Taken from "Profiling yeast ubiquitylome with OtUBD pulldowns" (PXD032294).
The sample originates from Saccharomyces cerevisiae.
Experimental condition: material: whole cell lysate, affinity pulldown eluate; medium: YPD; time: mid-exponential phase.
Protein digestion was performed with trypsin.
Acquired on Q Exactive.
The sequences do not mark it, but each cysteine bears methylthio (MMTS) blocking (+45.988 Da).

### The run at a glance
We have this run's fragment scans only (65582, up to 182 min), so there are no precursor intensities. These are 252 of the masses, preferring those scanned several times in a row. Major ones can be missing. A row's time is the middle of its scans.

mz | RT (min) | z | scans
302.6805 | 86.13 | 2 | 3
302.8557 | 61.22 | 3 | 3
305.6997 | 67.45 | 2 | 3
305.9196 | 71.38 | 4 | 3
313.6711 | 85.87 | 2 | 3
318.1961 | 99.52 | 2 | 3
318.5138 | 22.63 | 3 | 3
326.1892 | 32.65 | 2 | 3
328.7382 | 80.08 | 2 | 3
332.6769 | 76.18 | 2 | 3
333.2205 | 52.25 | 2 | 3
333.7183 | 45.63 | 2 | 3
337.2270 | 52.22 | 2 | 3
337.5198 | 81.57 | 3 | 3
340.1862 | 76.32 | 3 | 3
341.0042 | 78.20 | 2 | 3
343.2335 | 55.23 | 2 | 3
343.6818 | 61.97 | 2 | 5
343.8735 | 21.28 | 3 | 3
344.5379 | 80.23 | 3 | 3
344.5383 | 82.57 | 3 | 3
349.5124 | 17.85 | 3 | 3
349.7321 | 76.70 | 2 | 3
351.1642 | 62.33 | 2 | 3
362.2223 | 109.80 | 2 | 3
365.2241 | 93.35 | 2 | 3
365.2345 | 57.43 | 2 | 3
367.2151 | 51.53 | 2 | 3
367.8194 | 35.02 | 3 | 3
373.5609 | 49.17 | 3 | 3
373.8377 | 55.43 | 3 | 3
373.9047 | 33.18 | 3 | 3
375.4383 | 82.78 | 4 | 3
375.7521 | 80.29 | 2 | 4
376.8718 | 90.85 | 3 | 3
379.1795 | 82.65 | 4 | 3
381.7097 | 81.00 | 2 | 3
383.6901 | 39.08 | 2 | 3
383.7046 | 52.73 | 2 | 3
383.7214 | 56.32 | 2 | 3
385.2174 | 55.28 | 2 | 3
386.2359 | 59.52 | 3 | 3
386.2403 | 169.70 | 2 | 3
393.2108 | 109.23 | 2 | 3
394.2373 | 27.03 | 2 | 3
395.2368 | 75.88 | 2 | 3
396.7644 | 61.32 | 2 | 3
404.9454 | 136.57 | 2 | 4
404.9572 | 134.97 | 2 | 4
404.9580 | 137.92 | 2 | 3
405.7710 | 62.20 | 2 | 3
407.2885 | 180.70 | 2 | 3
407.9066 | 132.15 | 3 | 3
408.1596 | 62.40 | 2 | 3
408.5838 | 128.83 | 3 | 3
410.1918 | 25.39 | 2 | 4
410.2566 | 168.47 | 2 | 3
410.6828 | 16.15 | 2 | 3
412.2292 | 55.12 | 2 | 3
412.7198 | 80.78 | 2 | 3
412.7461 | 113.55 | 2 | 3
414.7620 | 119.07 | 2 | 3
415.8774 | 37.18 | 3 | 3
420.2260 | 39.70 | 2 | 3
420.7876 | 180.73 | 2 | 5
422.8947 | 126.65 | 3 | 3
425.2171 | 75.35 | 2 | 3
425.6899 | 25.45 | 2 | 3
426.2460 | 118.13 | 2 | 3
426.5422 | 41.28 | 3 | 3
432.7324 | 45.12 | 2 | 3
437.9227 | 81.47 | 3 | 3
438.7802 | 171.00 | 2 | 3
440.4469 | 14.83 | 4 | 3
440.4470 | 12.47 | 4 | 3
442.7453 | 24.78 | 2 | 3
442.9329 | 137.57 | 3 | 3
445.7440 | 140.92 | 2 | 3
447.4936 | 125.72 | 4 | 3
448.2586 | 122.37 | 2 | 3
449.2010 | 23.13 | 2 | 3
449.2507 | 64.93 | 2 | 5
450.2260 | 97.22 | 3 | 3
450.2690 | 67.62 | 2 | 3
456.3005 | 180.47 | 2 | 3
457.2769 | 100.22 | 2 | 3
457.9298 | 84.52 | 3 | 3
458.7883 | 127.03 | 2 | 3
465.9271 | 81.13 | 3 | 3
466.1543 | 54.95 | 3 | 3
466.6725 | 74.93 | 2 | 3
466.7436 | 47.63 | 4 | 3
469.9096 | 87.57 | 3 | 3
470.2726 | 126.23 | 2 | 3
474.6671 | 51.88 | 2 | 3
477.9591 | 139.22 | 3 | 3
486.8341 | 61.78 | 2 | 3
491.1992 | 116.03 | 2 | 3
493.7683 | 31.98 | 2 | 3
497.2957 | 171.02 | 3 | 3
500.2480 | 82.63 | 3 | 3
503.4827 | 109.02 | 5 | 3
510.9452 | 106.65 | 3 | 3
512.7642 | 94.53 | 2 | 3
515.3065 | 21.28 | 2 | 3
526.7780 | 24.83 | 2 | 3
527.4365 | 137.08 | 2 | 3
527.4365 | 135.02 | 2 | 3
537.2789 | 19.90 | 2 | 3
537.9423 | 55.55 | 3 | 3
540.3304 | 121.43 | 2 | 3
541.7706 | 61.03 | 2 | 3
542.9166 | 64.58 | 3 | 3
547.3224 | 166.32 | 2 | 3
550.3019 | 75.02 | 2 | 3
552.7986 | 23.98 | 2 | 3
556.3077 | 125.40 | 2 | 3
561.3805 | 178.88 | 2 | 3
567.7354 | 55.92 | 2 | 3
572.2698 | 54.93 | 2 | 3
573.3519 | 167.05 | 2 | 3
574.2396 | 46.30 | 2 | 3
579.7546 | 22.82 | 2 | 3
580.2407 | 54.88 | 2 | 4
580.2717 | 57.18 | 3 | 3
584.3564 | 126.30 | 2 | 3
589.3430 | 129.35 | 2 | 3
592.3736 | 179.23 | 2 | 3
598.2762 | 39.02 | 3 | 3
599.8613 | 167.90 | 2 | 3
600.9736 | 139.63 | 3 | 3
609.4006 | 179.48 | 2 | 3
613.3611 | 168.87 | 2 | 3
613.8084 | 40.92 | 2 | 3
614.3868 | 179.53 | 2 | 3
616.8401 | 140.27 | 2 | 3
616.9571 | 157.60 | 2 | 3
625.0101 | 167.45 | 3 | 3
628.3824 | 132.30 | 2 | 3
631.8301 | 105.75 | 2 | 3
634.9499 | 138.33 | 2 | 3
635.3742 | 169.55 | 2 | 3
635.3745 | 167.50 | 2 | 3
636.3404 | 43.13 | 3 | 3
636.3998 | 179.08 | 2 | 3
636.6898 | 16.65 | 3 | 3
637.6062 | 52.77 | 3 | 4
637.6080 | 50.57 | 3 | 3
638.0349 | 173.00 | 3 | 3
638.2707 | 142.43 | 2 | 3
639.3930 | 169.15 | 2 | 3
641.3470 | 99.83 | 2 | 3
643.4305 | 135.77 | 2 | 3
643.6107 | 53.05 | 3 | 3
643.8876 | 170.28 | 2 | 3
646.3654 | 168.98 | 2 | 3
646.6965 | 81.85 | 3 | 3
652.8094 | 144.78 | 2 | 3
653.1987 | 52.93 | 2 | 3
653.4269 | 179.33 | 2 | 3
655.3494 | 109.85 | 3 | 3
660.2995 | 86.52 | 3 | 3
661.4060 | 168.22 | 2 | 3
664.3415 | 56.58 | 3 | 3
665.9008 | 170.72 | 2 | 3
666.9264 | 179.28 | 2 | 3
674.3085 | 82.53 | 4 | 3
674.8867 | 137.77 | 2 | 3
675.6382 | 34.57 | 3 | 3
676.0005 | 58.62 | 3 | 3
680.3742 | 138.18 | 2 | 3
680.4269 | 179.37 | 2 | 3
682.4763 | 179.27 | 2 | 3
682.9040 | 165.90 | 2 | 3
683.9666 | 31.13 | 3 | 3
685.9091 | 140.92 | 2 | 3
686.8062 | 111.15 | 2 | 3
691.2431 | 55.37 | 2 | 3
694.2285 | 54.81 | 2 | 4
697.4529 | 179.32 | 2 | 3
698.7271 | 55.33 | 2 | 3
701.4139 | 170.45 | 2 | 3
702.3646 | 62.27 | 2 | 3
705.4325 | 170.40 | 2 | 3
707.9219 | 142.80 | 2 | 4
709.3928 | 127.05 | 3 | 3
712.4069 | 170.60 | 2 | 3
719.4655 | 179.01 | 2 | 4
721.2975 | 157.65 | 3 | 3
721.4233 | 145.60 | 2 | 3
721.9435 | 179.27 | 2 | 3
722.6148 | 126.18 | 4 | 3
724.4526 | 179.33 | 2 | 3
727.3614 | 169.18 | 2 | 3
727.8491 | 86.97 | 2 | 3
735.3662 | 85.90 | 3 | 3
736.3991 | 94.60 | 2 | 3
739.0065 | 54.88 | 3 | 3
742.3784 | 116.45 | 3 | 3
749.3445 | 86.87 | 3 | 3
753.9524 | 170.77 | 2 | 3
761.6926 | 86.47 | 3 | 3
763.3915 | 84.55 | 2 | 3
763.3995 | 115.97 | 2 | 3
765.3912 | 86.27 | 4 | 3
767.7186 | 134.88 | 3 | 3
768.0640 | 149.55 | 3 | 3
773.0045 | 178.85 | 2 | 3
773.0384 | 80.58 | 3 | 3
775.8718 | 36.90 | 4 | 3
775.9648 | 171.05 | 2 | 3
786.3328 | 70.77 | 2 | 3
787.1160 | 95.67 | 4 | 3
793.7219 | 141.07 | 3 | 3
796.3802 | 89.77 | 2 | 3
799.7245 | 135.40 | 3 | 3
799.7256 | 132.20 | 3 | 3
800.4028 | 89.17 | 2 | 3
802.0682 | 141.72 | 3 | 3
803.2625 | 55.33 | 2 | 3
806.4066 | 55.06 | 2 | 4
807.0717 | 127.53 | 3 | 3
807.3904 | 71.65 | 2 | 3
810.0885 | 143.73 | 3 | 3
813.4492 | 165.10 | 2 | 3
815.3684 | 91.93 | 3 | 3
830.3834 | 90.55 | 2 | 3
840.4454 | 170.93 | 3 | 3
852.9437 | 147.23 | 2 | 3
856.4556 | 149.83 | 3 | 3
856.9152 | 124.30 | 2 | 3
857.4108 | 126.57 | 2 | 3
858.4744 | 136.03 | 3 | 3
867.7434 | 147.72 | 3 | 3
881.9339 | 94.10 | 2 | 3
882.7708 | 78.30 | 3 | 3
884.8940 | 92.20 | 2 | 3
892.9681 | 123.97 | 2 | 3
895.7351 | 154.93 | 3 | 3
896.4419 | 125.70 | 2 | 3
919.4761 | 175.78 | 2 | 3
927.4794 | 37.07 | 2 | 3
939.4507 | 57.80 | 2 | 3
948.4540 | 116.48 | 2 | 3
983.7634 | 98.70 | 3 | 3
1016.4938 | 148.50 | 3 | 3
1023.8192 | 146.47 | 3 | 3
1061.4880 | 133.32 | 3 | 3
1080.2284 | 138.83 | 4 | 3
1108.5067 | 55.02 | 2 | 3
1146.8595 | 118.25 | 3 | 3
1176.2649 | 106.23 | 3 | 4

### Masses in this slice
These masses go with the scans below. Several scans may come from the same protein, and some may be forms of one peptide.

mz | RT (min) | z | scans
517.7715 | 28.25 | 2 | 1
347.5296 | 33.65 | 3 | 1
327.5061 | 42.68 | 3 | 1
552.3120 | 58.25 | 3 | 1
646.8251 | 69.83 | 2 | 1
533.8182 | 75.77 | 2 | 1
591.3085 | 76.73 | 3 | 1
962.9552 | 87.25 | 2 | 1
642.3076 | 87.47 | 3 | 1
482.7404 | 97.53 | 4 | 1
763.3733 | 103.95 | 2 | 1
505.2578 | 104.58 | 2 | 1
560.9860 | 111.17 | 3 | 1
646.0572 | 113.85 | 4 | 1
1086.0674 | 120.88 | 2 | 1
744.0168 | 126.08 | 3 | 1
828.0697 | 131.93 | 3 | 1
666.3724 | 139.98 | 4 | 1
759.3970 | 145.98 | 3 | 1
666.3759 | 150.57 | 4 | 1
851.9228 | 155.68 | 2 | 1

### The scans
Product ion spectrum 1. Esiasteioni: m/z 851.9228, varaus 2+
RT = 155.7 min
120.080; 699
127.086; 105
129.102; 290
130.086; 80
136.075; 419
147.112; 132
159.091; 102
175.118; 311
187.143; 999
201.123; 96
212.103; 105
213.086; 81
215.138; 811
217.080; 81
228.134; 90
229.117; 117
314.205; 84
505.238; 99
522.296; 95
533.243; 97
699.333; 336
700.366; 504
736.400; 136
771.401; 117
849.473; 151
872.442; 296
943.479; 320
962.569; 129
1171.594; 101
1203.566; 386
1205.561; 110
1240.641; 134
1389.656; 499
Call: LDSM(ox)DYIIDVLYAR - very strong, 99%
From: DNA polymerase epsilon catalytic subunit A (POL2, P21951)
Marked peaks:
120.080; 699 "unassigned"
127.086; 105 "unassigned"
129.102; 290 "unassigned"
130.086; 80 "unassigned"
136.075; 419 "immonium Y"
147.112; 132 "unassigned"
159.091; 102 "unassigned"
175.118; 311 "y1"
187.143; 999 "unassigned"
201.123; 96 "a2"
212.103; 105 "unassigned"
213.086; 81 "unassigned"
215.138; 811 "unassigned"
217.080; 81 "unassigned"
228.134; 90 "unassigned"
229.117; 117 "b2"
314.205; 84 "unassigned"
505.238; 99 "unassigned"
522.296; 95 "y4"
533.243; 97 "unassigned"
699.333; 336 "unassigned"
700.366; 504 "unassigned"
736.400; 136 "y6"
771.401; 117 "unassigned"
849.473; 151 "y7"
872.442; 296 "unassigned"
943.479; 320 "unassigned"
962.569; 129 "y8"
1171.594; 101 "unassigned"
1203.566; 386 "unassigned"
1205.561; 110 "unassigned"
1240.641; 134 "y10"
1389.656; 499 "unassigned"

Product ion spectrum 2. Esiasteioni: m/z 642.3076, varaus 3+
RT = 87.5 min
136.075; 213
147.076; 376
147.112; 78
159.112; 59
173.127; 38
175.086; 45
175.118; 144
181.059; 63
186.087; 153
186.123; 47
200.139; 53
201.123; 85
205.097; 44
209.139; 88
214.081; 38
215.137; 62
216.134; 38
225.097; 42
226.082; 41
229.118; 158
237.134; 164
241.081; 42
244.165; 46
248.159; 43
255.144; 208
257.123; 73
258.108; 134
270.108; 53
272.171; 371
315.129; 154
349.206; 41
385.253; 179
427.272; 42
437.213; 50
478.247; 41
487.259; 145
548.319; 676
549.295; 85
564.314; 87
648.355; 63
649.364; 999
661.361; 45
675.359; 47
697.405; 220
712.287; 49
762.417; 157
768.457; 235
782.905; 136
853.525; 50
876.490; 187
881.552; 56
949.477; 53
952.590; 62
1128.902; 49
Call: IDTDNM(ox)SGAQNLTYIPR - strong, 90%
From: Transcription initiation factor IIB (SUA7, P29055)
Marked peaks:
136.075; 213 "immonium Y"
147.076; 376 "unassigned"
147.112; 78 "unassigned"
159.112; 59 "unassigned"
173.127; 38 "unassigned"
175.086; 45 "unassigned"
175.118; 144 "y1"
181.059; 63 "unassigned"
186.087; 153 "unassigned"
186.123; 47 "unassigned"
200.139; 53 "unassigned"
201.123; 85 "a2"
205.097; 44 "unassigned"
209.139; 88 "unassigned"
214.081; 38 "unassigned"
215.137; 62 "internal-LT"
216.134; 38 "unassigned"
225.097; 42 "unassigned"
226.082; 41 "unassigned"
229.118; 158 "b2"
237.134; 164 "unassigned"
241.081; 42 "unassigned"
244.165; 46 "unassigned"
248.159; 43 "unassigned"
255.144; 208 "y2-NH3"
257.123; 73 "internal-GAQ"
258.108; 134 "unassigned"
270.108; 53 "unassigned"
272.171; 371 "y2"
315.129; 154 "unassigned"
349.206; 41 "unassigned"
385.253; 179 "y3"
427.272; 42 "unassigned"
437.213; 50 "unassigned"
478.247; 41 "unassigned"
487.259; 145 "unassigned"
548.319; 676 "y4"
549.295; 85 "unassigned"
564.314; 87 "unassigned"
648.355; 63 "unassigned"
649.364; 999 "y5"
661.361; 45 "unassigned"
675.359; 47 "unassigned"
697.405; 220 "unassigned"
712.287; 49 "unassigned"
762.417; 157 "unassigned"
768.457; 235 "unassigned"
782.905; 136 "unassigned"
853.525; 50 "unassigned"
876.490; 187 "y7"
881.552; 56 "unassigned"
949.477; 53 "unassigned"
952.590; 62 "unassigned"
1128.902; 49 "unassigned"

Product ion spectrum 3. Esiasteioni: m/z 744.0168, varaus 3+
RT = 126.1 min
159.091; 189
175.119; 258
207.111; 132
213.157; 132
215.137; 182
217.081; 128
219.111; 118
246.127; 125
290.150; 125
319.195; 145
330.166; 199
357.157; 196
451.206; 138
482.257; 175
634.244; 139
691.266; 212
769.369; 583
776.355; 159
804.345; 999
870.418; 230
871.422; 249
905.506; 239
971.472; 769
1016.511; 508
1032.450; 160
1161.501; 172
Call: FCSHLGLPMQVTTSAEYTAK - very strong, 99%
From: Transcription initiation factor IIB (SUA7, P29055)
Marked peaks:
159.091; 189 "unassigned"
175.119; 258 "unassigned"
207.111; 132 "unassigned"
213.157; 132 "unassigned"
215.137; 182 "unassigned"
217.081; 128 "unassigned"
219.111; 118 "unassigned"
246.127; 125 "unassigned"
290.150; 125 "unassigned"
319.195; 145 "y3"
330.166; 199 "unassigned"
357.157; 196 "internal-PMQ"
451.206; 138 "b8²⁺"
482.257; 175 "y4"
634.244; 139 "b5"
691.266; 212 "b6"
769.369; 583 "y7"
776.355; 159 "a7"
804.345; 999 "b7"
870.418; 230 "y8"
871.422; 249 "y8 M+1"
905.506; 239 "unassigned"
971.472; 769 "y9"
1016.511; 508 "unassigned"
1032.450; 160 "b9"
1161.501; 172 "unassigned"

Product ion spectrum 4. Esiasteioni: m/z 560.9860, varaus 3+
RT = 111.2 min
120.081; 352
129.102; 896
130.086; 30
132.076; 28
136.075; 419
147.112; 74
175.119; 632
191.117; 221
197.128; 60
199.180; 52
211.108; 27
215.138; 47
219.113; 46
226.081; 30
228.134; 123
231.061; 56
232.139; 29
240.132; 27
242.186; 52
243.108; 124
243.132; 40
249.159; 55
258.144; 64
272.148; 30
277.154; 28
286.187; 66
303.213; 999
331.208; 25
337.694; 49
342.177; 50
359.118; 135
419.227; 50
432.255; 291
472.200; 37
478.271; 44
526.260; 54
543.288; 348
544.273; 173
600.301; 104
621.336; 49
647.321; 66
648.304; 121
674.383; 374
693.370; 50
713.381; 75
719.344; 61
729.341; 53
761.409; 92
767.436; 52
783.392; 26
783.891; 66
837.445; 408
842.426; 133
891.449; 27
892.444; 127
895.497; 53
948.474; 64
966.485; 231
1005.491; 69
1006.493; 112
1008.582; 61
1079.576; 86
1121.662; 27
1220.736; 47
Call: AFNQVLLQEHLIQK - strong, 90%
From: DNA polymerase epsilon catalytic subunit A (POL2, P21951)
Marked peaks:
120.081; 352 "immonium F"
129.102; 896 "y1-H2O"
130.086; 30 "y1-NH3"
132.076; 28 "unassigned"
136.075; 419 "unassigned"
147.112; 74 "y1"
175.119; 632 "unassigned"
191.117; 221 "a2"
197.128; 60 "unassigned"
199.180; 52 "unassigned"
211.108; 27 "unassigned"
215.138; 47 "unassigned"
219.113; 46 "b2"
226.081; 30 "unassigned"
228.134; 123 "unassigned"
231.061; 56 "unassigned"
232.139; 29 "unassigned"
240.132; 27 "unassigned"
242.186; 52 "unassigned"
243.108; 124 "unassigned"
243.132; 40 "unassigned"
249.159; 55 "unassigned"
258.144; 64 "y2-NH3"
272.148; 30 "unassigned"
277.154; 28 "unassigned"
286.187; 66 "unassigned"
303.213; 999 "unassigned"
331.208; 25 "unassigned"
337.694; 49 "unassigned"
342.177; 50 "unassigned"
359.118; 135 "unassigned"
419.227; 50 "unassigned"
432.255; 291 "unassigned"
472.200; 37 "unassigned"
478.271; 44 "unassigned"
526.260; 54 "unassigned"
543.288; 348 "unassigned"
544.273; 173 "unassigned"
600.301; 104 "unassigned"
621.336; 49 "unassigned"
647.321; 66 "unassigned"
648.304; 121 "unassigned"
674.383; 374 "unassigned"
693.370; 50 "unassigned"
713.381; 75 "unassigned"
719.344; 61 "unassigned"
729.341; 53 "unassigned"
761.409; 92 "unassigned"
767.436; 52 "y6"
783.392; 26 "unassigned"
783.891; 66 "unassigned"
837.445; 408 "unassigned"
842.426; 133 "unassigned"
891.449; 27 "unassigned"
892.444; 127 "unassigned"
895.497; 53 "y7"
948.474; 64 "unassigned"
966.485; 231 "unassigned"
1005.491; 69 "unassigned"
1006.493; 112 "unassigned"
1008.582; 61 "y8"
1079.576; 86 "unassigned"
1121.662; 27 "y9"
1220.736; 47 "y10"

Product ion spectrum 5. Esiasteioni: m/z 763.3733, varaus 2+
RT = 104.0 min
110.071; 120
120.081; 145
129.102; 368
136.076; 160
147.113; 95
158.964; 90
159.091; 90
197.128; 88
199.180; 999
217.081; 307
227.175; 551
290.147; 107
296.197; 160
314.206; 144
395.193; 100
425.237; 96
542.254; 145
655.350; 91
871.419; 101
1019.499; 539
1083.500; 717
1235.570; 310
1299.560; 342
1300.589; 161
Call: LLSEPDSEFLTM(ox)K - very strong, 99%
From: Nuclear migration protein NUM1 (NUM1, Q00402)
Marked peaks:
110.071; 120 "unassigned"
120.081; 145 "immonium F"
129.102; 368 "y1-H2O"
136.076; 160 "unassigned"
147.113; 95 "y1"
158.964; 90 "unassigned"
159.091; 90 "unassigned"
197.128; 88 "unassigned"
199.180; 999 "a2"
217.081; 307 "internal-SE"
227.175; 551 "b2"
290.147; 107 "unassigned"
296.197; 160 "b3-H2O"
314.206; 144 "b3"
395.193; 100 "y3"
425.237; 96 "b4-H2O"
542.254; 145 "y9²⁺"
655.350; 91 "y5"
871.419; 101 "b8"
1019.499; 539 "y9-CH4SO"
1083.500; 717 "y9"
1235.570; 310 "y11-CH4SO"
1299.560; 342 "y11"
1300.589; 161 "unassigned"

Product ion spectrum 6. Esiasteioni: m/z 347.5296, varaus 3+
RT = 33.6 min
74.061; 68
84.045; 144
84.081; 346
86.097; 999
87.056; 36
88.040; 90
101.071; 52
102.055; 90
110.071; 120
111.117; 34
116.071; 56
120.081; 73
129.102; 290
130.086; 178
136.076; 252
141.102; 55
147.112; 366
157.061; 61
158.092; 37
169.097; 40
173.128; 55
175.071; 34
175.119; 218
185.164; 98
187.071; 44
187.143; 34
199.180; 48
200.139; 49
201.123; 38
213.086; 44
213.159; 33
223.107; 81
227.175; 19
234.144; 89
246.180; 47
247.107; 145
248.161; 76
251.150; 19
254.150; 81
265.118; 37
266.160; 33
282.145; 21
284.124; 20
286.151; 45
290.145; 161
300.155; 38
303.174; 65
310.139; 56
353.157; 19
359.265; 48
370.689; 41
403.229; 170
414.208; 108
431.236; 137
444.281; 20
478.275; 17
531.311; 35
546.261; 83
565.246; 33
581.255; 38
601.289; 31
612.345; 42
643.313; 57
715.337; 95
Call: ILVNESTHK - strong, 95%
From: Nuclear migration protein NUM1 (NUM1, Q00402)
Marked peaks:
74.061; 68 "y1²⁺"
84.045; 144 "immonium E-H2O"
84.081; 346 "immonium K-NH3"
86.097; 999 "immonium L/I"
87.056; 36 "immonium N"
88.040; 90 "unassigned"
101.071; 52 "unassigned"
102.055; 90 "immonium E"
110.071; 120 "immonium H"
111.117; 34 "unassigned"
116.071; 56 "unassigned"
120.081; 73 "unassigned"
129.102; 290 "y1-H2O"
130.086; 178 "y1-NH3"
136.076; 252 "unassigned"
141.102; 55 "unassigned"
147.112; 366 "y1"
157.061; 61 "unassigned"
158.092; 37 "unassigned"
169.097; 40 "unassigned"
173.128; 55 "unassigned"
175.071; 34 "unassigned"
175.119; 218 "unassigned"
185.164; 98 "unassigned"
187.071; 44 "unassigned"
187.143; 34 "unassigned"
199.180; 48 "a2"
200.139; 49 "unassigned"
201.123; 38 "unassigned"
213.086; 44 "unassigned"
213.159; 33 "unassigned"
223.107; 81 "unassigned"
227.175; 19 "b2"
234.144; 89 "unassigned"
246.180; 47 "unassigned"
247.107; 145 "unassigned"
248.161; 76 "unassigned"
251.150; 19 "unassigned"
254.150; 81 "unassigned"
265.118; 37 "unassigned"
266.160; 33 "y2-H2O"
282.145; 21 "unassigned"
284.124; 20 "unassigned"
286.151; 45 "unassigned"
290.145; 161 "unassigned"
300.155; 38 "unassigned"
303.174; 65 "unassigned"
310.139; 56 "unassigned"
353.157; 19 "unassigned"
359.265; 48 "unassigned"
370.689; 41 "unassigned"
403.229; 170 "unassigned"
414.208; 108 "unassigned"
431.236; 137 "unassigned"
444.281; 20 "unassigned"
478.275; 17 "unassigned"
531.311; 35 "unassigned"
546.261; 83 "unassigned"
565.246; 33 "unassigned"
581.255; 38 "unassigned"
601.289; 31 "y5"
612.345; 42 "unassigned"
643.313; 57 "unassigned"
715.337; 95 "y6"

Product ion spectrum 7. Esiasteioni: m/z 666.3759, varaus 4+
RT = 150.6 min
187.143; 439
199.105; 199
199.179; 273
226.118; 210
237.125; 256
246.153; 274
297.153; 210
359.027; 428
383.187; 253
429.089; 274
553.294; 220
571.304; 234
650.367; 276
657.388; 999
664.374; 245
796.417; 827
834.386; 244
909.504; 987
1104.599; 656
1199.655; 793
Call: DKLVDPQLIANGVVSLDNLPGVEKK isolated at M+1 - weak, 55% / DKLVDPQLIAN(deam)GVVSLDNLPGVEKK - very weak, 5%
Either deamidation, or the instrument picked a heavier isotope.
From: Transcription initiation factor IIB (SUA7, P29055), if the peptide is right
Marked peaks (best match):
187.143; 439 "unassigned"
199.105; 199 "unassigned"
199.179; 273 "unassigned"
226.118; 210 "b2-H2O"
237.125; 256 "unassigned"
246.153; 274 "unassigned"
297.153; 210 "unassigned"
359.027; 428 "unassigned"
383.187; 253 "unassigned"
429.089; 274 "unassigned"
553.294; 220 "b5-H2O"
571.304; 234 "b5"
650.367; 276 "unassigned"
657.388; 999 "y6"
664.374; 245 "unassigned"
796.417; 827 "b7"
834.386; 244 "unassigned"
909.504; 987 "b8"
1104.599; 656 "unassigned"
1199.655; 793 "y11"

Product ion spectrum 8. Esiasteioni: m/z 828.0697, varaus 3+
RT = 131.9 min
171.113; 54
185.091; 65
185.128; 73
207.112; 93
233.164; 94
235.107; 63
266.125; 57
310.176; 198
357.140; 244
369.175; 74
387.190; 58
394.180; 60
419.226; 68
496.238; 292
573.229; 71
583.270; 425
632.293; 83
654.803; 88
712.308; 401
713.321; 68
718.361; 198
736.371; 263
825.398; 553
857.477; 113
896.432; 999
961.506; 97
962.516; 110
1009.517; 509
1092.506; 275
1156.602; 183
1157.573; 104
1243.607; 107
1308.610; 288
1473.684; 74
Call: VVHQQGSPSGDFSFLALESGEYK - very strong, 99%
From: Protein ERP6 (ERP6, P53198)
Marked peaks:
171.113; 54 "unassigned"
185.091; 65 "internal-SP"
185.128; 73 "internal-LA"
207.112; 93 "internal-FS-CO"
233.164; 94 "unassigned"
235.107; 63 "internal-FS"
266.125; 57 "internal-HQ"
310.176; 198 "y2"
357.140; 244 "internal-PSGD"
369.175; 74 "unassigned"
387.190; 58 "unassigned"
394.180; 60 "internal-HQQ"
419.226; 68 "internal-SFLA"
496.238; 292 "y4"
573.229; 71 "unassigned"
583.270; 425 "y5"
632.293; 83 "unassigned"
654.803; 88 "b13-H2O²⁺"
712.308; 401 "y6"
713.321; 68 "unassigned"
718.361; 198 "b7-H2O"
736.371; 263 "b7"
825.398; 553 "y7"
857.477; 113 "unassigned"
896.432; 999 "y8"
961.506; 97 "unassigned"
962.516; 110 "unassigned"
1009.517; 509 "y9"
1092.506; 275 "b11"
1156.602; 183 "unassigned"
1157.573; 104 "unassigned"
1243.607; 107 "y11"
1308.610; 288 "unassigned"
1473.684; 74 "b14"

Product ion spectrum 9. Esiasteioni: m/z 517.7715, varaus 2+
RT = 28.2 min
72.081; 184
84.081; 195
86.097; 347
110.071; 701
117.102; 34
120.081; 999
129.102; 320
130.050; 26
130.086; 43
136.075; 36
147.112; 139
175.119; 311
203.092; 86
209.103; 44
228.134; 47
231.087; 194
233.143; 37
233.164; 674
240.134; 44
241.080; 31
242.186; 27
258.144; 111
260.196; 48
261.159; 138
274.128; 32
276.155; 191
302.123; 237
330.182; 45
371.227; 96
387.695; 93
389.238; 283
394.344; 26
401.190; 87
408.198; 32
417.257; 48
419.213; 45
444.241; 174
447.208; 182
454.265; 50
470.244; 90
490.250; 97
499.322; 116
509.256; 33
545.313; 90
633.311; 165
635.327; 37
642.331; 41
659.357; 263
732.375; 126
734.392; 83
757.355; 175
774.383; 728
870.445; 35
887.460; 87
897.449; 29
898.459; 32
Call: FLDNQNKR - very strong, 99%
From: tRNA (32-2'-O)-methyltransferase regulator TRM732 (TRM732, Q03496) (or a close relative)
Marked peaks:
72.081; 184 "unassigned"
84.081; 195 "immonium K-NH3"
86.097; 347 "immonium L/I"
110.071; 701 "unassigned"
117.102; 34 "unassigned"
120.081; 999 "immonium F"
129.102; 320 "unassigned"
130.050; 26 "unassigned"
130.086; 43 "unassigned"
136.075; 36 "unassigned"
147.112; 139 "unassigned"
175.119; 311 "y1"
203.092; 86 "unassigned"
209.103; 44 "unassigned"
228.134; 47 "unassigned"
231.087; 194 "unassigned"
233.143; 37 "unassigned"
233.164; 674 "a2"
240.134; 44 "unassigned"
241.080; 31 "unassigned"
242.186; 27 "unassigned"
258.144; 111 "unassigned"
260.196; 48 "unassigned"
261.159; 138 "b2"
274.128; 32 "unassigned"
276.155; 191 "unassigned"
302.123; 237 "unassigned"
330.182; 45 "y5²⁺"
371.227; 96 "unassigned"
387.695; 93 "y6²⁺"
389.238; 283 "unassigned"
394.344; 26 "unassigned"
401.190; 87 "unassigned"
408.198; 32 "unassigned"
417.257; 48 "y3"
419.213; 45 "unassigned"
444.241; 174 "y7²⁺"
447.208; 182 "unassigned"
454.265; 50 "unassigned"
470.244; 90 "unassigned"
490.250; 97 "unassigned"
499.322; 116 "unassigned"
509.256; 33 "prec-NH3²⁺"
545.313; 90 "y4"
633.311; 165 "unassigned"
635.327; 37 "unassigned"
642.331; 41 "y5-NH3"
659.357; 263 "y5"
732.375; 126 "unassigned"
734.392; 83 "unassigned"
757.355; 175 "y6-NH3"
774.383; 728 "y6"
870.445; 35 "y7-NH3"
887.460; 87 "y7"
897.449; 29 "unassigned"
898.459; 32 "unassigned"

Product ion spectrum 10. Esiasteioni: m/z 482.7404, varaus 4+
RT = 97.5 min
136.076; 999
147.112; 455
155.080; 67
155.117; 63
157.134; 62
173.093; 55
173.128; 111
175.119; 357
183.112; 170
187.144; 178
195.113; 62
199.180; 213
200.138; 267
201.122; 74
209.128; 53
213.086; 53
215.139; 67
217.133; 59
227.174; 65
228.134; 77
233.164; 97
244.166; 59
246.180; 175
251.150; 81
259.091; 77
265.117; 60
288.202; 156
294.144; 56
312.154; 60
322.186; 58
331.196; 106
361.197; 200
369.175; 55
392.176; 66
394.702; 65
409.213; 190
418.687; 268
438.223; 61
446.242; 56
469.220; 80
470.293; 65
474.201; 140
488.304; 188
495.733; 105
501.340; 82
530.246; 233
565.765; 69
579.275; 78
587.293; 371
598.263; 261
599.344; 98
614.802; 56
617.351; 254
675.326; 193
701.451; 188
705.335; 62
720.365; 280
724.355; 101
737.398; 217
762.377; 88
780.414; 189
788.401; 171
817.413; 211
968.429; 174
Call: ATDHHLLSDSAYEELVK - very strong, 99%
From: Nuclear migration protein NUM1 (NUM1, Q00402)
Marked peaks:
136.076; 999 "immonium Y"
147.112; 455 "y1"
155.080; 67 "b2-H2O"
155.117; 63 "unassigned"
157.134; 62 "unassigned"
173.093; 55 "b2"
173.128; 111 "unassigned"
175.119; 357 "unassigned"
183.112; 170 "unassigned"
187.144; 178 "unassigned"
195.113; 62 "unassigned"
199.180; 213 "unassigned"
200.138; 267 "unassigned"
201.122; 74 "unassigned"
209.128; 53 "unassigned"
213.086; 53 "unassigned"
215.139; 67 "unassigned"
217.133; 59 "unassigned"
227.174; 65 "unassigned"
228.134; 77 "unassigned"
233.164; 97 "unassigned"
244.166; 59 "unassigned"
246.180; 175 "y2"
251.150; 81 "unassigned"
259.091; 77 "unassigned"
265.117; 60 "unassigned"
288.202; 156 "unassigned"
294.144; 56 "unassigned"
312.154; 60 "unassigned"
322.186; 58 "unassigned"
331.196; 106 "unassigned"
361.197; 200 "unassigned"
369.175; 55 "unassigned"
392.176; 66 "unassigned"
394.702; 65 "b7²⁺"
409.213; 190 "unassigned"
418.687; 268 "unassigned"
438.223; 61 "b8²⁺"
446.242; 56 "unassigned"
469.220; 80 "unassigned"
470.293; 65 "y4-H2O"
474.201; 140 "unassigned"
488.304; 188 "y4"
495.733; 105 "b9²⁺"
501.340; 82 "unassigned"
530.246; 233 "b10-H2O²⁺"
565.765; 69 "b11-H2O²⁺"
579.275; 78 "unassigned"
587.293; 371 "unassigned"
598.263; 261 "unassigned"
599.344; 98 "y5-H2O"
614.802; 56 "unassigned"
617.351; 254 "y5"
675.326; 193 "b6"
701.451; 188 "unassigned"
705.335; 62 "unassigned"
720.365; 280 "unassigned"
724.355; 101 "unassigned"
737.398; 217 "unassigned"
762.377; 88 "unassigned"
780.414; 189 "y6"
788.401; 171 "b7"
817.413; 211 "unassigned"
968.429; 174 "unassigned"

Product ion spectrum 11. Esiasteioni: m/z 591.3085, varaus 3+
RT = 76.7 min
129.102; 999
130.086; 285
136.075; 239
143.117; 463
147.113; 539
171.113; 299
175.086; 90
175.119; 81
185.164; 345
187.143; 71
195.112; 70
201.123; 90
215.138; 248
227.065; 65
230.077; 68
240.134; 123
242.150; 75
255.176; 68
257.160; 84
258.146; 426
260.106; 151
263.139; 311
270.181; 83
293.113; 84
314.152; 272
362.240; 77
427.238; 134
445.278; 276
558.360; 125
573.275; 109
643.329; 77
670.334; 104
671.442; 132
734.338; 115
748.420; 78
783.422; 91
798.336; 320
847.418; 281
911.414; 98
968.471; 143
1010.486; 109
Call: KEDLTM(ox)DNHLLGLQK isolated at M+1 - very strong, 99%
From: DNA polymerase epsilon catalytic subunit A (POL2, P21951)
Marked peaks:
129.102; 999 "y1-H2O"
130.086; 285 "y1-NH3"
136.075; 239 "unassigned"
143.117; 463 "unassigned"
147.113; 539 "y1"
171.113; 299 "unassigned"
175.086; 90 "unassigned"
175.119; 81 "unassigned"
185.164; 345 "unassigned"
187.143; 71 "unassigned"
195.112; 70 "unassigned"
201.123; 90 "unassigned"
215.138; 248 "unassigned"
227.065; 65 "unassigned"
230.077; 68 "unassigned"
240.134; 123 "b2-H2O"
242.150; 75 "unassigned"
255.176; 68 "unassigned"
257.160; 84 "y2-H2O"
258.146; 426 "b2"
260.106; 151 "unassigned"
263.139; 311 "unassigned"
270.181; 83 "unassigned"
293.113; 84 "unassigned"
314.152; 272 "unassigned"
362.240; 77 "unassigned"
427.238; 134 "unassigned"
445.278; 276 "y4"
558.360; 125 "y5"
573.275; 109 "unassigned"
643.329; 77 "y11²⁺"
670.334; 104 "unassigned"
671.442; 132 "y6"
734.338; 115 "b6"
748.420; 78 "unassigned"
783.422; 91 "unassigned"
798.336; 320 "unassigned"
847.418; 281 "unassigned"
911.414; 98 "unassigned"
968.471; 143 "unassigned"
1010.486; 109 "unassigned"

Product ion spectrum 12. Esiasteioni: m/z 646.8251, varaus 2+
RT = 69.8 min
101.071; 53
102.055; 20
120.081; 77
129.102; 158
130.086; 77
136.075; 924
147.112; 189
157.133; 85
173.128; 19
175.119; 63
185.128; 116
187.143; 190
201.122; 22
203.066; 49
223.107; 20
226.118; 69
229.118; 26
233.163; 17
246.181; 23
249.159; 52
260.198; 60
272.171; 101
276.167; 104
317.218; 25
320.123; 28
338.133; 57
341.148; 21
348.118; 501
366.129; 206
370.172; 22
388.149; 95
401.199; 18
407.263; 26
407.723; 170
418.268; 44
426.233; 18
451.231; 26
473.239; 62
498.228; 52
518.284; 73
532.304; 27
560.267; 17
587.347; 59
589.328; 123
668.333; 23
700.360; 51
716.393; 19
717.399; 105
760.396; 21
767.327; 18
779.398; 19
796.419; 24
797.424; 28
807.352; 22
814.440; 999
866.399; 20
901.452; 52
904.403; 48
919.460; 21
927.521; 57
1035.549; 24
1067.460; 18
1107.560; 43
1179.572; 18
Call: DSYLPQGSQGLK - very strong, 99%
From: DNA polymerase epsilon catalytic subunit A (POL2, P21951)
Marked peaks:
101.071; 53 "immonium Q"
102.055; 20 "unassigned"
120.081; 77 "unassigned"
129.102; 158 "y1-H2O"
130.086; 77 "y1-NH3"
136.075; 924 "immonium Y"
147.112; 189 "y1"
157.133; 85 "unassigned"
173.128; 19 "unassigned"
175.119; 63 "unassigned"
185.128; 116 "unassigned"
187.143; 190 "unassigned"
201.122; 22 "unassigned"
203.066; 49 "b2"
223.107; 20 "unassigned"
226.118; 69 "internal-PQ"
229.118; 26 "unassigned"
233.163; 17 "unassigned"
246.181; 23 "unassigned"
249.159; 52 "unassigned"
260.198; 60 "y2"
272.171; 101 "unassigned"
276.167; 104 "unassigned"
317.218; 25 "y3"
320.123; 28 "unassigned"
338.133; 57 "a3"
341.148; 21 "unassigned"
348.118; 501 "b3-H2O"
366.129; 206 "b3"
370.172; 22 "internal-PQGS"
388.149; 95 "unassigned"
401.199; 18 "unassigned"
407.263; 26 "unassigned"
407.723; 170 "y8²⁺"
418.268; 44 "unassigned"
426.233; 18 "unassigned"
451.231; 26 "unassigned"
473.239; 62 "unassigned"
498.228; 52 "internal-PQGSQ"
518.284; 73 "unassigned"
532.304; 27 "y5"
560.267; 17 "unassigned"
587.347; 59 "unassigned"
589.328; 123 "y6"
668.333; 23 "unassigned"
700.360; 51 "y7-NH3"
716.393; 19 "unassigned"
717.399; 105 "unassigned"
760.396; 21 "unassigned"
767.327; 18 "unassigned"
779.398; 19 "unassigned"
796.419; 24 "unassigned"
797.424; 28 "unassigned"
807.352; 22 "unassigned"
814.440; 999 "y8"
866.399; 20 "unassigned"
901.452; 52 "unassigned"
904.403; 48 "unassigned"
919.460; 21 "unassigned"
927.521; 57 "y9"
1035.549; 24 "unassigned"
1067.460; 18 "unassigned"
1107.560; 43 "unassigned"
1179.572; 18 "unassigned"

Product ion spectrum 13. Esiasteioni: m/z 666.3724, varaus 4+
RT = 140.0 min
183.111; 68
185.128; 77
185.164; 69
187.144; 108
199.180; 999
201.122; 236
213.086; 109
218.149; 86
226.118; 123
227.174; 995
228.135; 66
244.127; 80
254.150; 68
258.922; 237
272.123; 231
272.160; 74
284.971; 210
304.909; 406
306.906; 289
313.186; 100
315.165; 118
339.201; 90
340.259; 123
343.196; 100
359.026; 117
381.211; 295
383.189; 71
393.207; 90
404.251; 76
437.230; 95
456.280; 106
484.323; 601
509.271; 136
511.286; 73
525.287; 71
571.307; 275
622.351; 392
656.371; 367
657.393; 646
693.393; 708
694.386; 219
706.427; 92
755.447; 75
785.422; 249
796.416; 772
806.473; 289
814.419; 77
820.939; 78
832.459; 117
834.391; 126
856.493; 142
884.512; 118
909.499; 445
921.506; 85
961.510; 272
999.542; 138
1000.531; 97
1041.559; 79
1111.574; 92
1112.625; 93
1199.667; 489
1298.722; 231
Call: DKLVDPQLIAN(deam)GVVSLDNLPGVEKK - strong, 95%
From: Transcription initiation factor IIB (SUA7, P29055)
Marked peaks:
183.111; 68 "unassigned"
185.128; 77 "unassigned"
185.164; 69 "unassigned"
187.144; 108 "unassigned"
199.180; 999 "unassigned"
201.122; 236 "unassigned"
213.086; 109 "unassigned"
218.149; 86 "unassigned"
226.118; 123 "b2-H2O"
227.174; 995 "unassigned"
228.135; 66 "unassigned"
244.127; 80 "b2"
254.150; 68 "internal-PGV"
258.922; 237 "unassigned"
272.123; 231 "internal-N(deam)GV"
272.160; 74 "y5-NH3²⁺"
284.971; 210 "unassigned"
304.909; 406 "unassigned"
306.906; 289 "unassigned"
313.186; 100 "unassigned"
315.165; 118 "unassigned"
339.201; 90 "b3-H2O"
340.259; 123 "unassigned"
343.196; 100 "internal-GVVS"
359.026; 117 "unassigned"
381.211; 295 "unassigned"
383.189; 71 "internal-PGVE"
393.207; 90 "unassigned"
404.251; 76 "y3"
437.230; 95 "unassigned"
456.280; 106 "b4"
484.323; 601 "unassigned"
509.271; 136 "unassigned"
511.286; 73 "internal-PGVEK"
525.287; 71 "unassigned"
571.307; 275 "b5"
622.351; 392 "unassigned"
656.371; 367 "unassigned"
657.393; 646 "y6"
693.393; 708 "unassigned"
694.386; 219 "unassigned"
706.427; 92 "unassigned"
755.447; 75 "unassigned"
785.422; 249 "y15²⁺"
796.416; 772 "b7"
806.473; 289 "unassigned"
814.419; 77 "unassigned"
820.939; 78 "y16²⁺"
832.459; 117 "b16²⁺"
834.391; 126 "unassigned"
856.493; 142 "unassigned"
884.512; 118 "y8"
909.499; 445 "b8"
921.506; 85 "unassigned"
961.510; 272 "unassigned"
999.542; 138 "y9"
1000.531; 97 "unassigned"
1041.559; 79 "unassigned"
1111.574; 92 "unassigned"
1112.625; 93 "y10"
1199.667; 489 "y11"
1298.722; 231 "y12"

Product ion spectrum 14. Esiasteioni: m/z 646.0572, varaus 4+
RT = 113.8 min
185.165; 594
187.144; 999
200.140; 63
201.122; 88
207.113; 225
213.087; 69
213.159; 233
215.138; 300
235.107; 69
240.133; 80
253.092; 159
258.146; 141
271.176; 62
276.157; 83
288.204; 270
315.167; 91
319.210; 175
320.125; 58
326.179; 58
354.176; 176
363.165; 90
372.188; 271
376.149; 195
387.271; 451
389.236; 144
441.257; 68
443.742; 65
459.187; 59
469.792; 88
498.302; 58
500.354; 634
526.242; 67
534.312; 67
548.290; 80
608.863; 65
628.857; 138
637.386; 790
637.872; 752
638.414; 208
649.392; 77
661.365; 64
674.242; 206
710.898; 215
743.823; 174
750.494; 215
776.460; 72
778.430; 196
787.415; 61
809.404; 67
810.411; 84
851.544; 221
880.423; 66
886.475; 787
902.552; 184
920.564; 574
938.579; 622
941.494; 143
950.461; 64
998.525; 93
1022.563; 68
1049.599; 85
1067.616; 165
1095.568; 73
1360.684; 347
Call: HDYEEKQEAIENPGYEFILEK - strong, 90%
From: Nuclear migration protein NUM1 (NUM1, Q00402)
Marked peaks:
185.165; 594 "unassigned"
187.144; 999 "unassigned"
200.140; 63 "unassigned"
201.122; 88 "unassigned"
207.113; 225 "unassigned"
213.087; 69 "unassigned"
213.159; 233 "unassigned"
215.138; 300 "unassigned"
235.107; 69 "unassigned"
240.133; 80 "unassigned"
253.092; 159 "b2"
258.146; 141 "y2-H2O"
271.176; 62 "unassigned"
276.157; 83 "y2"
288.204; 270 "unassigned"
315.167; 91 "unassigned"
319.210; 175 "unassigned"
320.125; 58 "unassigned"
326.179; 58 "unassigned"
354.176; 176 "unassigned"
363.165; 90 "unassigned"
372.188; 271 "unassigned"
376.149; 195 "unassigned"
387.271; 451 "unassigned"
389.236; 144 "y3"
441.257; 68 "unassigned"
443.742; 65 "unassigned"
459.187; 59 "unassigned"
469.792; 88 "unassigned"
498.302; 58 "unassigned"
500.354; 634 "unassigned"
526.242; 67 "unassigned"
534.312; 67 "unassigned"
548.290; 80 "y9²⁺"
608.863; 65 "unassigned"
628.857; 138 "unassigned"
637.386; 790 "unassigned"
637.872; 752 "unassigned"
638.414; 208 "unassigned"
649.392; 77 "y5"
661.365; 64 "unassigned"
674.242; 206 "b5"
710.898; 215 "unassigned"
743.823; 174 "b12²⁺"
750.494; 215 "unassigned"
776.460; 72 "unassigned"
778.430; 196 "y6"
787.415; 61 "unassigned"
809.404; 67 "unassigned"
810.411; 84 "unassigned"
851.544; 221 "unassigned"
880.423; 66 "unassigned"
886.475; 787 "unassigned"
902.552; 184 "unassigned"
920.564; 574 "unassigned"
938.579; 622 "unassigned"
941.494; 143 "y7"
950.461; 64 "unassigned"
998.525; 93 "y8"
1022.563; 68 "unassigned"
1049.599; 85 "unassigned"
1067.616; 165 "unassigned"
1095.568; 73 "y9"
1360.684; 347 "unassigned"
Apparently also in the isolation window: LVSFQPDYVPQYHITK [z=3] - b2 213.16, y4 498.30, y5 661.37, y7 886.48, b8 950.46, y11 1360.68

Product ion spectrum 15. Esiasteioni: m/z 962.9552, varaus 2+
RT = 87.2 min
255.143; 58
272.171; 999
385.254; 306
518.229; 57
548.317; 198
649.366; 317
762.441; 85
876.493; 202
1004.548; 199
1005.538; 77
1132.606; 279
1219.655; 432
The same neutral mass as scan 2, in a different charge state and at about the same time. Recurring here: that scan's y2, y3, y4, y5 and y7.
Call: IDTDNM(ox)SGAQNLTYIPR - very strong, 99%
From: Transcription initiation factor IIB (SUA7, P29055)
Marked peaks:
255.143; 58 "y2-NH3"
272.171; 999 "y2"
385.254; 306 "y3"
518.229; 57 "unassigned"
548.317; 198 "y4"
649.366; 317 "y5"
762.441; 85 "y6"
876.493; 202 "y7"
1004.548; 199 "y8"
1005.538; 77 "unassigned"
1132.606; 279 "y10"
1219.655; 432 "unassigned"

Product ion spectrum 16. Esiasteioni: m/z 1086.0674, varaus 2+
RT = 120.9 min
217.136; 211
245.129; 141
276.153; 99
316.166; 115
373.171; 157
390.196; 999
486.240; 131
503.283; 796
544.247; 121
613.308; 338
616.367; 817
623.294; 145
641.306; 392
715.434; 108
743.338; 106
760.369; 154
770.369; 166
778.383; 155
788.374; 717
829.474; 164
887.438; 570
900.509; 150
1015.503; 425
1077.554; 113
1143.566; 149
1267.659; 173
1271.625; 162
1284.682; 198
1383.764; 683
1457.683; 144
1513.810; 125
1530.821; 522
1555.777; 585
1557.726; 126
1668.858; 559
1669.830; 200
Call: no reliable match

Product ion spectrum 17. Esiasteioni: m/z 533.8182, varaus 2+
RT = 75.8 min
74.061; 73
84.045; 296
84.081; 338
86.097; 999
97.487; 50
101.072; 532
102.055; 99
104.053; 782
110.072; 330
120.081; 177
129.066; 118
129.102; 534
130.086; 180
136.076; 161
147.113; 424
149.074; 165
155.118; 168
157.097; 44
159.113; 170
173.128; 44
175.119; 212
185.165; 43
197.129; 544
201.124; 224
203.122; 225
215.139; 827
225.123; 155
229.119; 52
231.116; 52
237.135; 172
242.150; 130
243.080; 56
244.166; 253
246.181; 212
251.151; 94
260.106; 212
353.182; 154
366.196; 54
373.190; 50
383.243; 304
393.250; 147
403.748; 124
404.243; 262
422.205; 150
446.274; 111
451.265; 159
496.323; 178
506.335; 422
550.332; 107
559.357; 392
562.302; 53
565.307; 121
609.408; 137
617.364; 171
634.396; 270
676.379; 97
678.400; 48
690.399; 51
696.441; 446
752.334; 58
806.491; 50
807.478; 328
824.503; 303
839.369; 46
Call: EIQSLIHVK - very strong, 99%
From: Transcription initiation factor IIB (SUA7, P29055)
Marked peaks:
74.061; 73 "unassigned"
84.045; 296 "immonium E-H2O"
84.081; 338 "immonium K-NH3"
86.097; 999 "immonium L/I"
97.487; 50 "unassigned"
101.072; 532 "immonium Q"
102.055; 99 "a1"
104.053; 782 "unassigned"
110.072; 330 "immonium H"
120.081; 177 "unassigned"
129.066; 118 "unassigned"
129.102; 534 "y1-H2O"
130.086; 180 "y1-NH3"
136.076; 161 "unassigned"
147.113; 424 "y1"
149.074; 165 "unassigned"
155.118; 168 "unassigned"
157.097; 44 "unassigned"
159.113; 170 "unassigned"
173.128; 44 "unassigned"
175.119; 212 "unassigned"
185.165; 43 "unassigned"
197.129; 544 "unassigned"
201.124; 224 "unassigned"
203.122; 225 "unassigned"
215.139; 827 "a2"
225.123; 155 "b2-H2O"
229.119; 52 "unassigned"
231.116; 52 "unassigned"
237.135; 172 "unassigned"
242.150; 130 "unassigned"
243.080; 56 "unassigned"
244.166; 253 "unassigned"
246.181; 212 "y2"
251.151; 94 "unassigned"
260.106; 212 "unassigned"
353.182; 154 "b3-H2O"
366.196; 54 "unassigned"
373.190; 50 "unassigned"
383.243; 304 "y3"
393.250; 147 "unassigned"
403.748; 124 "y7-H2O²⁺"
404.243; 262 "y7-NH3²⁺"
422.205; 150 "unassigned"
446.274; 111 "unassigned"
451.265; 159 "internal-SLIH"
496.323; 178 "y4"
506.335; 422 "unassigned"
550.332; 107 "unassigned"
559.357; 392 "unassigned"
562.302; 53 "unassigned"
565.307; 121 "unassigned"
609.408; 137 "y5"
617.364; 171 "unassigned"
634.396; 270 "unassigned"
676.379; 97 "unassigned"
678.400; 48 "unassigned"
690.399; 51 "unassigned"
696.441; 446 "y6"
752.334; 58 "unassigned"
806.491; 50 "y7-H2O"
807.478; 328 "y7-NH3"
824.503; 303 "y7"
839.369; 46 "unassigned"

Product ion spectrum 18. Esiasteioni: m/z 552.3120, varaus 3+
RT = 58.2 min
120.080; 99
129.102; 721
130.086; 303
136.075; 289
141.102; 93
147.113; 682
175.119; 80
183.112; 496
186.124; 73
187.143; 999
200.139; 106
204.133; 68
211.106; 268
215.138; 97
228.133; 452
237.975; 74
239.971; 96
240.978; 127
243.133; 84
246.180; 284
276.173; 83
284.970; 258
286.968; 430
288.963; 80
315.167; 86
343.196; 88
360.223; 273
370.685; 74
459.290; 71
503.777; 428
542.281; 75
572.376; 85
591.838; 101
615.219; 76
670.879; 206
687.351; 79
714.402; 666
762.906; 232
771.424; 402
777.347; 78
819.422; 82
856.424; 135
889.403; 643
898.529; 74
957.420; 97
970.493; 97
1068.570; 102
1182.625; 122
Call: LNSGTQRPTQIVNVK - very strong, 99%
From: DNA polymerase epsilon catalytic subunit A (POL2, P21951)
Marked peaks:
120.080; 99 "unassigned"
129.102; 721 "y1-H2O"
130.086; 303 "y1-NH3"
136.075; 289 "unassigned"
141.102; 93 "unassigned"
147.113; 682 "y1"
175.119; 80 "unassigned"
183.112; 496 "unassigned"
186.124; 73 "unassigned"
187.143; 999 "unassigned"
200.139; 106 "a2"
204.133; 68 "unassigned"
211.106; 268 "b2-NH3"
215.138; 97 "unassigned"
228.133; 452 "b2"
237.975; 74 "unassigned"
239.971; 96 "unassigned"
240.978; 127 "unassigned"
243.133; 84 "unassigned"
246.180; 284 "y2"
276.173; 83 "unassigned"
284.970; 258 "unassigned"
286.968; 430 "unassigned"
288.963; 80 "unassigned"
315.167; 86 "b3"
343.196; 88 "y3-NH3"
360.223; 273 "y3"
370.685; 74 "b7-NH3²⁺"
459.290; 71 "y4"
503.777; 428 "unassigned"
542.281; 75 "b10²⁺"
572.376; 85 "y5"
591.838; 101 "unassigned"
615.219; 76 "unassigned"
670.879; 206 "y12²⁺"
687.351; 79 "unassigned"
714.402; 666 "y13²⁺"
762.906; 232 "y14-NH3²⁺"
771.424; 402 "y14²⁺"
777.347; 78 "unassigned"
819.422; 82 "unassigned"
856.424; 135 "unassigned"
889.403; 643 "unassigned"
898.529; 74 "y8"
957.420; 97 "unassigned"
970.493; 97 "unassigned"
1068.570; 102 "unassigned"
1182.625; 122 "unassigned"

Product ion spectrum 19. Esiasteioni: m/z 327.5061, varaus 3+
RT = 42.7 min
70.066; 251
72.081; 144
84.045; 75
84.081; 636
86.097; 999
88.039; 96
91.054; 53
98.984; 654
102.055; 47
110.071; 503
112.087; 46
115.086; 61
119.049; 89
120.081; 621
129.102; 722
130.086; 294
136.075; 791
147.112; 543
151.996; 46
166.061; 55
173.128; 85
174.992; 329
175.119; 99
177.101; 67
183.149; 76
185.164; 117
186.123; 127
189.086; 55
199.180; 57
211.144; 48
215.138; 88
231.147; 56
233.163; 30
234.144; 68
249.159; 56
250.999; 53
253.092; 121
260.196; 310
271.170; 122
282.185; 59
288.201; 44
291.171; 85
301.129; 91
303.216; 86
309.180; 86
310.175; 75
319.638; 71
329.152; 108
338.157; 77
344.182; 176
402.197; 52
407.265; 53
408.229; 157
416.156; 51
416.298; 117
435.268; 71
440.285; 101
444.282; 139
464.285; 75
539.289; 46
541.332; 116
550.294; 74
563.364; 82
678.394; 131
Call: GKSEDGFLK - very strong, 99%
From: Transcription initiation factor IIB (SUA7, P29055)
Marked peaks:
70.066; 251 "unassigned"
72.081; 144 "unassigned"
84.045; 75 "immonium E-H2O"
84.081; 636 "immonium K-NH3"
86.097; 999 "immonium L/I"
88.039; 96 "immonium D"
91.054; 53 "unassigned"
98.984; 654 "unassigned"
102.055; 47 "immonium E"
110.071; 503 "unassigned"
112.087; 46 "unassigned"
115.086; 61 "unassigned"
119.049; 89 "unassigned"
120.081; 621 "immonium F"
129.102; 722 "y1-H2O"
130.086; 294 "y1-NH3"
136.075; 791 "unassigned"
147.112; 543 "y1"
151.996; 46 "unassigned"
166.061; 55 "unassigned"
173.128; 85 "unassigned"
174.992; 329 "unassigned"
175.119; 99 "unassigned"
177.101; 67 "unassigned"
183.149; 76 "unassigned"
185.164; 117 "unassigned"
186.123; 127 "b2"
189.086; 55 "unassigned"
199.180; 57 "unassigned"
211.144; 48 "unassigned"
215.138; 88 "unassigned"
231.147; 56 "unassigned"
233.163; 30 "unassigned"
234.144; 68 "unassigned"
249.159; 56 "unassigned"
250.999; 53 "unassigned"
253.092; 121 "unassigned"
260.196; 310 "y2"
271.170; 122 "unassigned"
282.185; 59 "unassigned"
288.201; 44 "unassigned"
291.171; 85 "unassigned"
301.129; 91 "unassigned"
303.216; 86 "unassigned"
309.180; 86 "unassigned"
310.175; 75 "unassigned"
319.638; 71 "unassigned"
329.152; 108 "unassigned"
338.157; 77 "unassigned"
344.182; 176 "unassigned"
402.197; 52 "b4"
407.265; 53 "y3"
408.229; 157 "unassigned"
416.156; 51 "unassigned"
416.298; 117 "unassigned"
435.268; 71 "unassigned"
440.285; 101 "unassigned"
444.282; 139 "unassigned"
464.285; 75 "y4"
539.289; 46 "unassigned"
541.332; 116 "unassigned"
550.294; 74 "unassigned"
563.364; 82 "unassigned"
678.394; 131 "unassigned"

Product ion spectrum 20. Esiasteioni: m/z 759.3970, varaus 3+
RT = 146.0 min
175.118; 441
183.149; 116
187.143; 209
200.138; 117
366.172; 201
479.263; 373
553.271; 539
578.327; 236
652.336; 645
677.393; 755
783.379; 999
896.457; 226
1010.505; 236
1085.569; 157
Call: IDHIVVPLSEYNLMVTNYR - very strong, 99%
From: Nuclear migration protein NUM1 (NUM1, Q00402)
Marked peaks:
175.118; 441 "y1"
183.149; 116 "unassigned"
187.143; 209 "unassigned"
200.138; 117 "unassigned"
366.172; 201 "b3"
479.263; 373 "b4"
553.271; 539 "y4"
578.327; 236 "b5"
652.336; 645 "y5"
677.393; 755 "b6"
783.379; 999 "y6"
896.457; 226 "y7"
1010.505; 236 "y8"
1085.569; 157 "unassigned"

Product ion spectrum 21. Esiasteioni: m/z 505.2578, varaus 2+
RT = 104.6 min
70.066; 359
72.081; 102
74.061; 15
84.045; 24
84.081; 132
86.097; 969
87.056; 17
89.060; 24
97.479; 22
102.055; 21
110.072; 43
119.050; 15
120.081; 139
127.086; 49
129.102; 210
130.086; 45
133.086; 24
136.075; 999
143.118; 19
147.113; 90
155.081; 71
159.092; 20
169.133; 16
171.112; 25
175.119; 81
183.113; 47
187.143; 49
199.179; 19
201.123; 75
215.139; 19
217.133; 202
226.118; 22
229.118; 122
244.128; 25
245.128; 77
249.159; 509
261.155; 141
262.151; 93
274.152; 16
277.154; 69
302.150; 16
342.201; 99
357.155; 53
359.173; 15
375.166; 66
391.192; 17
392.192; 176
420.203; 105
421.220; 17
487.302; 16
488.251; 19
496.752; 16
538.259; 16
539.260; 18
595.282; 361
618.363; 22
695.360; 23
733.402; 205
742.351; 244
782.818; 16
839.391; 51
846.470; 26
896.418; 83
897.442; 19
Call: LGPFGFESR - very strong, 99%
From: Nuclear migration protein NUM1 (NUM1, Q00402)
Marked peaks:
70.066; 359 "immonium P"
72.081; 102 "unassigned"
74.061; 15 "unassigned"
84.045; 24 "immonium E-H2O"
84.081; 132 "unassigned"
86.097; 969 "immonium L/I"
87.056; 17 "unassigned"
89.060; 24 "unassigned"
97.479; 22 "unassigned"
102.055; 21 "immonium E"
110.072; 43 "unassigned"
119.050; 15 "unassigned"
120.081; 139 "immonium F"
127.086; 49 "unassigned"
129.102; 210 "unassigned"
130.086; 45 "unassigned"
133.086; 24 "unassigned"
136.075; 999 "unassigned"
143.118; 19 "a2"
147.113; 90 "unassigned"
155.081; 71 "unassigned"
159.092; 20 "unassigned"
169.133; 16 "unassigned"
171.112; 25 "b2"
175.119; 81 "y1"
183.113; 47 "unassigned"
187.143; 49 "unassigned"
199.179; 19 "unassigned"
201.123; 75 "unassigned"
215.139; 19 "unassigned"
217.133; 202 "unassigned"
226.118; 22 "unassigned"
229.118; 122 "unassigned"
244.128; 25 "unassigned"
245.128; 77 "y2-NH3"
249.159; 509 "unassigned"
261.155; 141 "unassigned"
262.151; 93 "y2"
274.152; 16 "unassigned"
277.154; 69 "unassigned"
302.150; 16 "internal-GPF"
342.201; 99 "unassigned"
357.155; 53 "unassigned"
359.173; 15 "internal-GPFG"
375.166; 66 "unassigned"
391.192; 17 "y3"
392.192; 176 "unassigned"
420.203; 105 "y7²⁺"
421.220; 17 "unassigned"
487.302; 16 "unassigned"
488.251; 19 "unassigned"
496.752; 16 "prec-NH3²⁺"
538.259; 16 "y4"
539.260; 18 "unassigned"
595.282; 361 "y5"
618.363; 22 "unassigned"
695.360; 23 "unassigned"
733.402; 205 "unassigned"
742.351; 244 "y6"
782.818; 16 "unassigned"
839.391; 51 "y7"
846.470; 26 "unassigned"
896.418; 83 "y8"
897.442; 19 "unassigned"

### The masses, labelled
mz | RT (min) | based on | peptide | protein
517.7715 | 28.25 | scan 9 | FLDNQNKR | TRM732 (or a close relative)
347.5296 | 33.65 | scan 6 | ILVNESTHK | NUM1
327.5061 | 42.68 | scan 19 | GKSEDGFLK | SUA7
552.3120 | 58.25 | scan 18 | LNSGTQRPTQIVNVK | POL2
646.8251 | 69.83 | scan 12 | DSYLPQGSQGLK | POL2
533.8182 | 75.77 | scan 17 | EIQSLIHVK | SUA7
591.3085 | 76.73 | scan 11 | KEDLTM(ox)DNHLLGLQK isolated at M+1 | POL2
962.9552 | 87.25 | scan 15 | IDTDNM(ox)SGAQNLTYIPR | SUA7
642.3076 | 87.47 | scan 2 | IDTDNM(ox)SGAQNLTYIPR | SUA7
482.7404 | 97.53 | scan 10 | ATDHHLLSDSAYEELVK | NUM1
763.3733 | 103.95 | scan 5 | LLSEPDSEFLTM(ox)K | NUM1
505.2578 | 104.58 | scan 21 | LGPFGFESR | NUM1
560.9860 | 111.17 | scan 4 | AFNQVLLQEHLIQK | POL2
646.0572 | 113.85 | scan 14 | HDYEEKQEAIENPGYEFILEK | NUM1
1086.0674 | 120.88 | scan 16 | not assigned | -
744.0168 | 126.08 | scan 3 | FCSHLGLPMQVTTSAEYTAK | SUA7
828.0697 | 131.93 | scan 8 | VVHQQGSPSGDFSFLALESGEYK | ERP6
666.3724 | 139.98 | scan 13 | DKLVDPQLIAN(deam)GVVSLDNLPGVEKK | SUA7
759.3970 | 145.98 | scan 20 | IDHIVVPLSEYNLMVTNYR | NUM1
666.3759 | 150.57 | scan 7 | DKLVDPQLIANGVVSLDNLPGVEKK isolated at M+1 (uncertain) | SUA7, if the peptide is right
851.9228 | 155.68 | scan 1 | LDSM(ox)DYIIDVLYAR | POL2

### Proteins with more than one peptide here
- Scans 1, 4, 11, 12 and 18: 5 peptides of DNA polymerase epsilon catalytic subunit A (POL2, P21951). These scans cover residues 172-186, 429-440, 1665-1678, 1974-1988 and 2136-2149 of its 2222 residues.
- Scans 2, 3, 13, 15, 17 and 19: 5 peptides of Transcription initiation factor IIB (SUA7, P29055). These scans cover residues 191-199, 216-261 and 321-345 of its 345 residues. Scan 7 may belong here too.
- Scans 5, 6, 10, 14, 20 and 21: 6 peptides of Nuclear migration protein NUM1 (NUM1, Q00402). These scans cover residues 810-826, 1684-1704, 1900-1918, 1999-2007, 2012-2024 and 2587-2595 of its 2748 residues.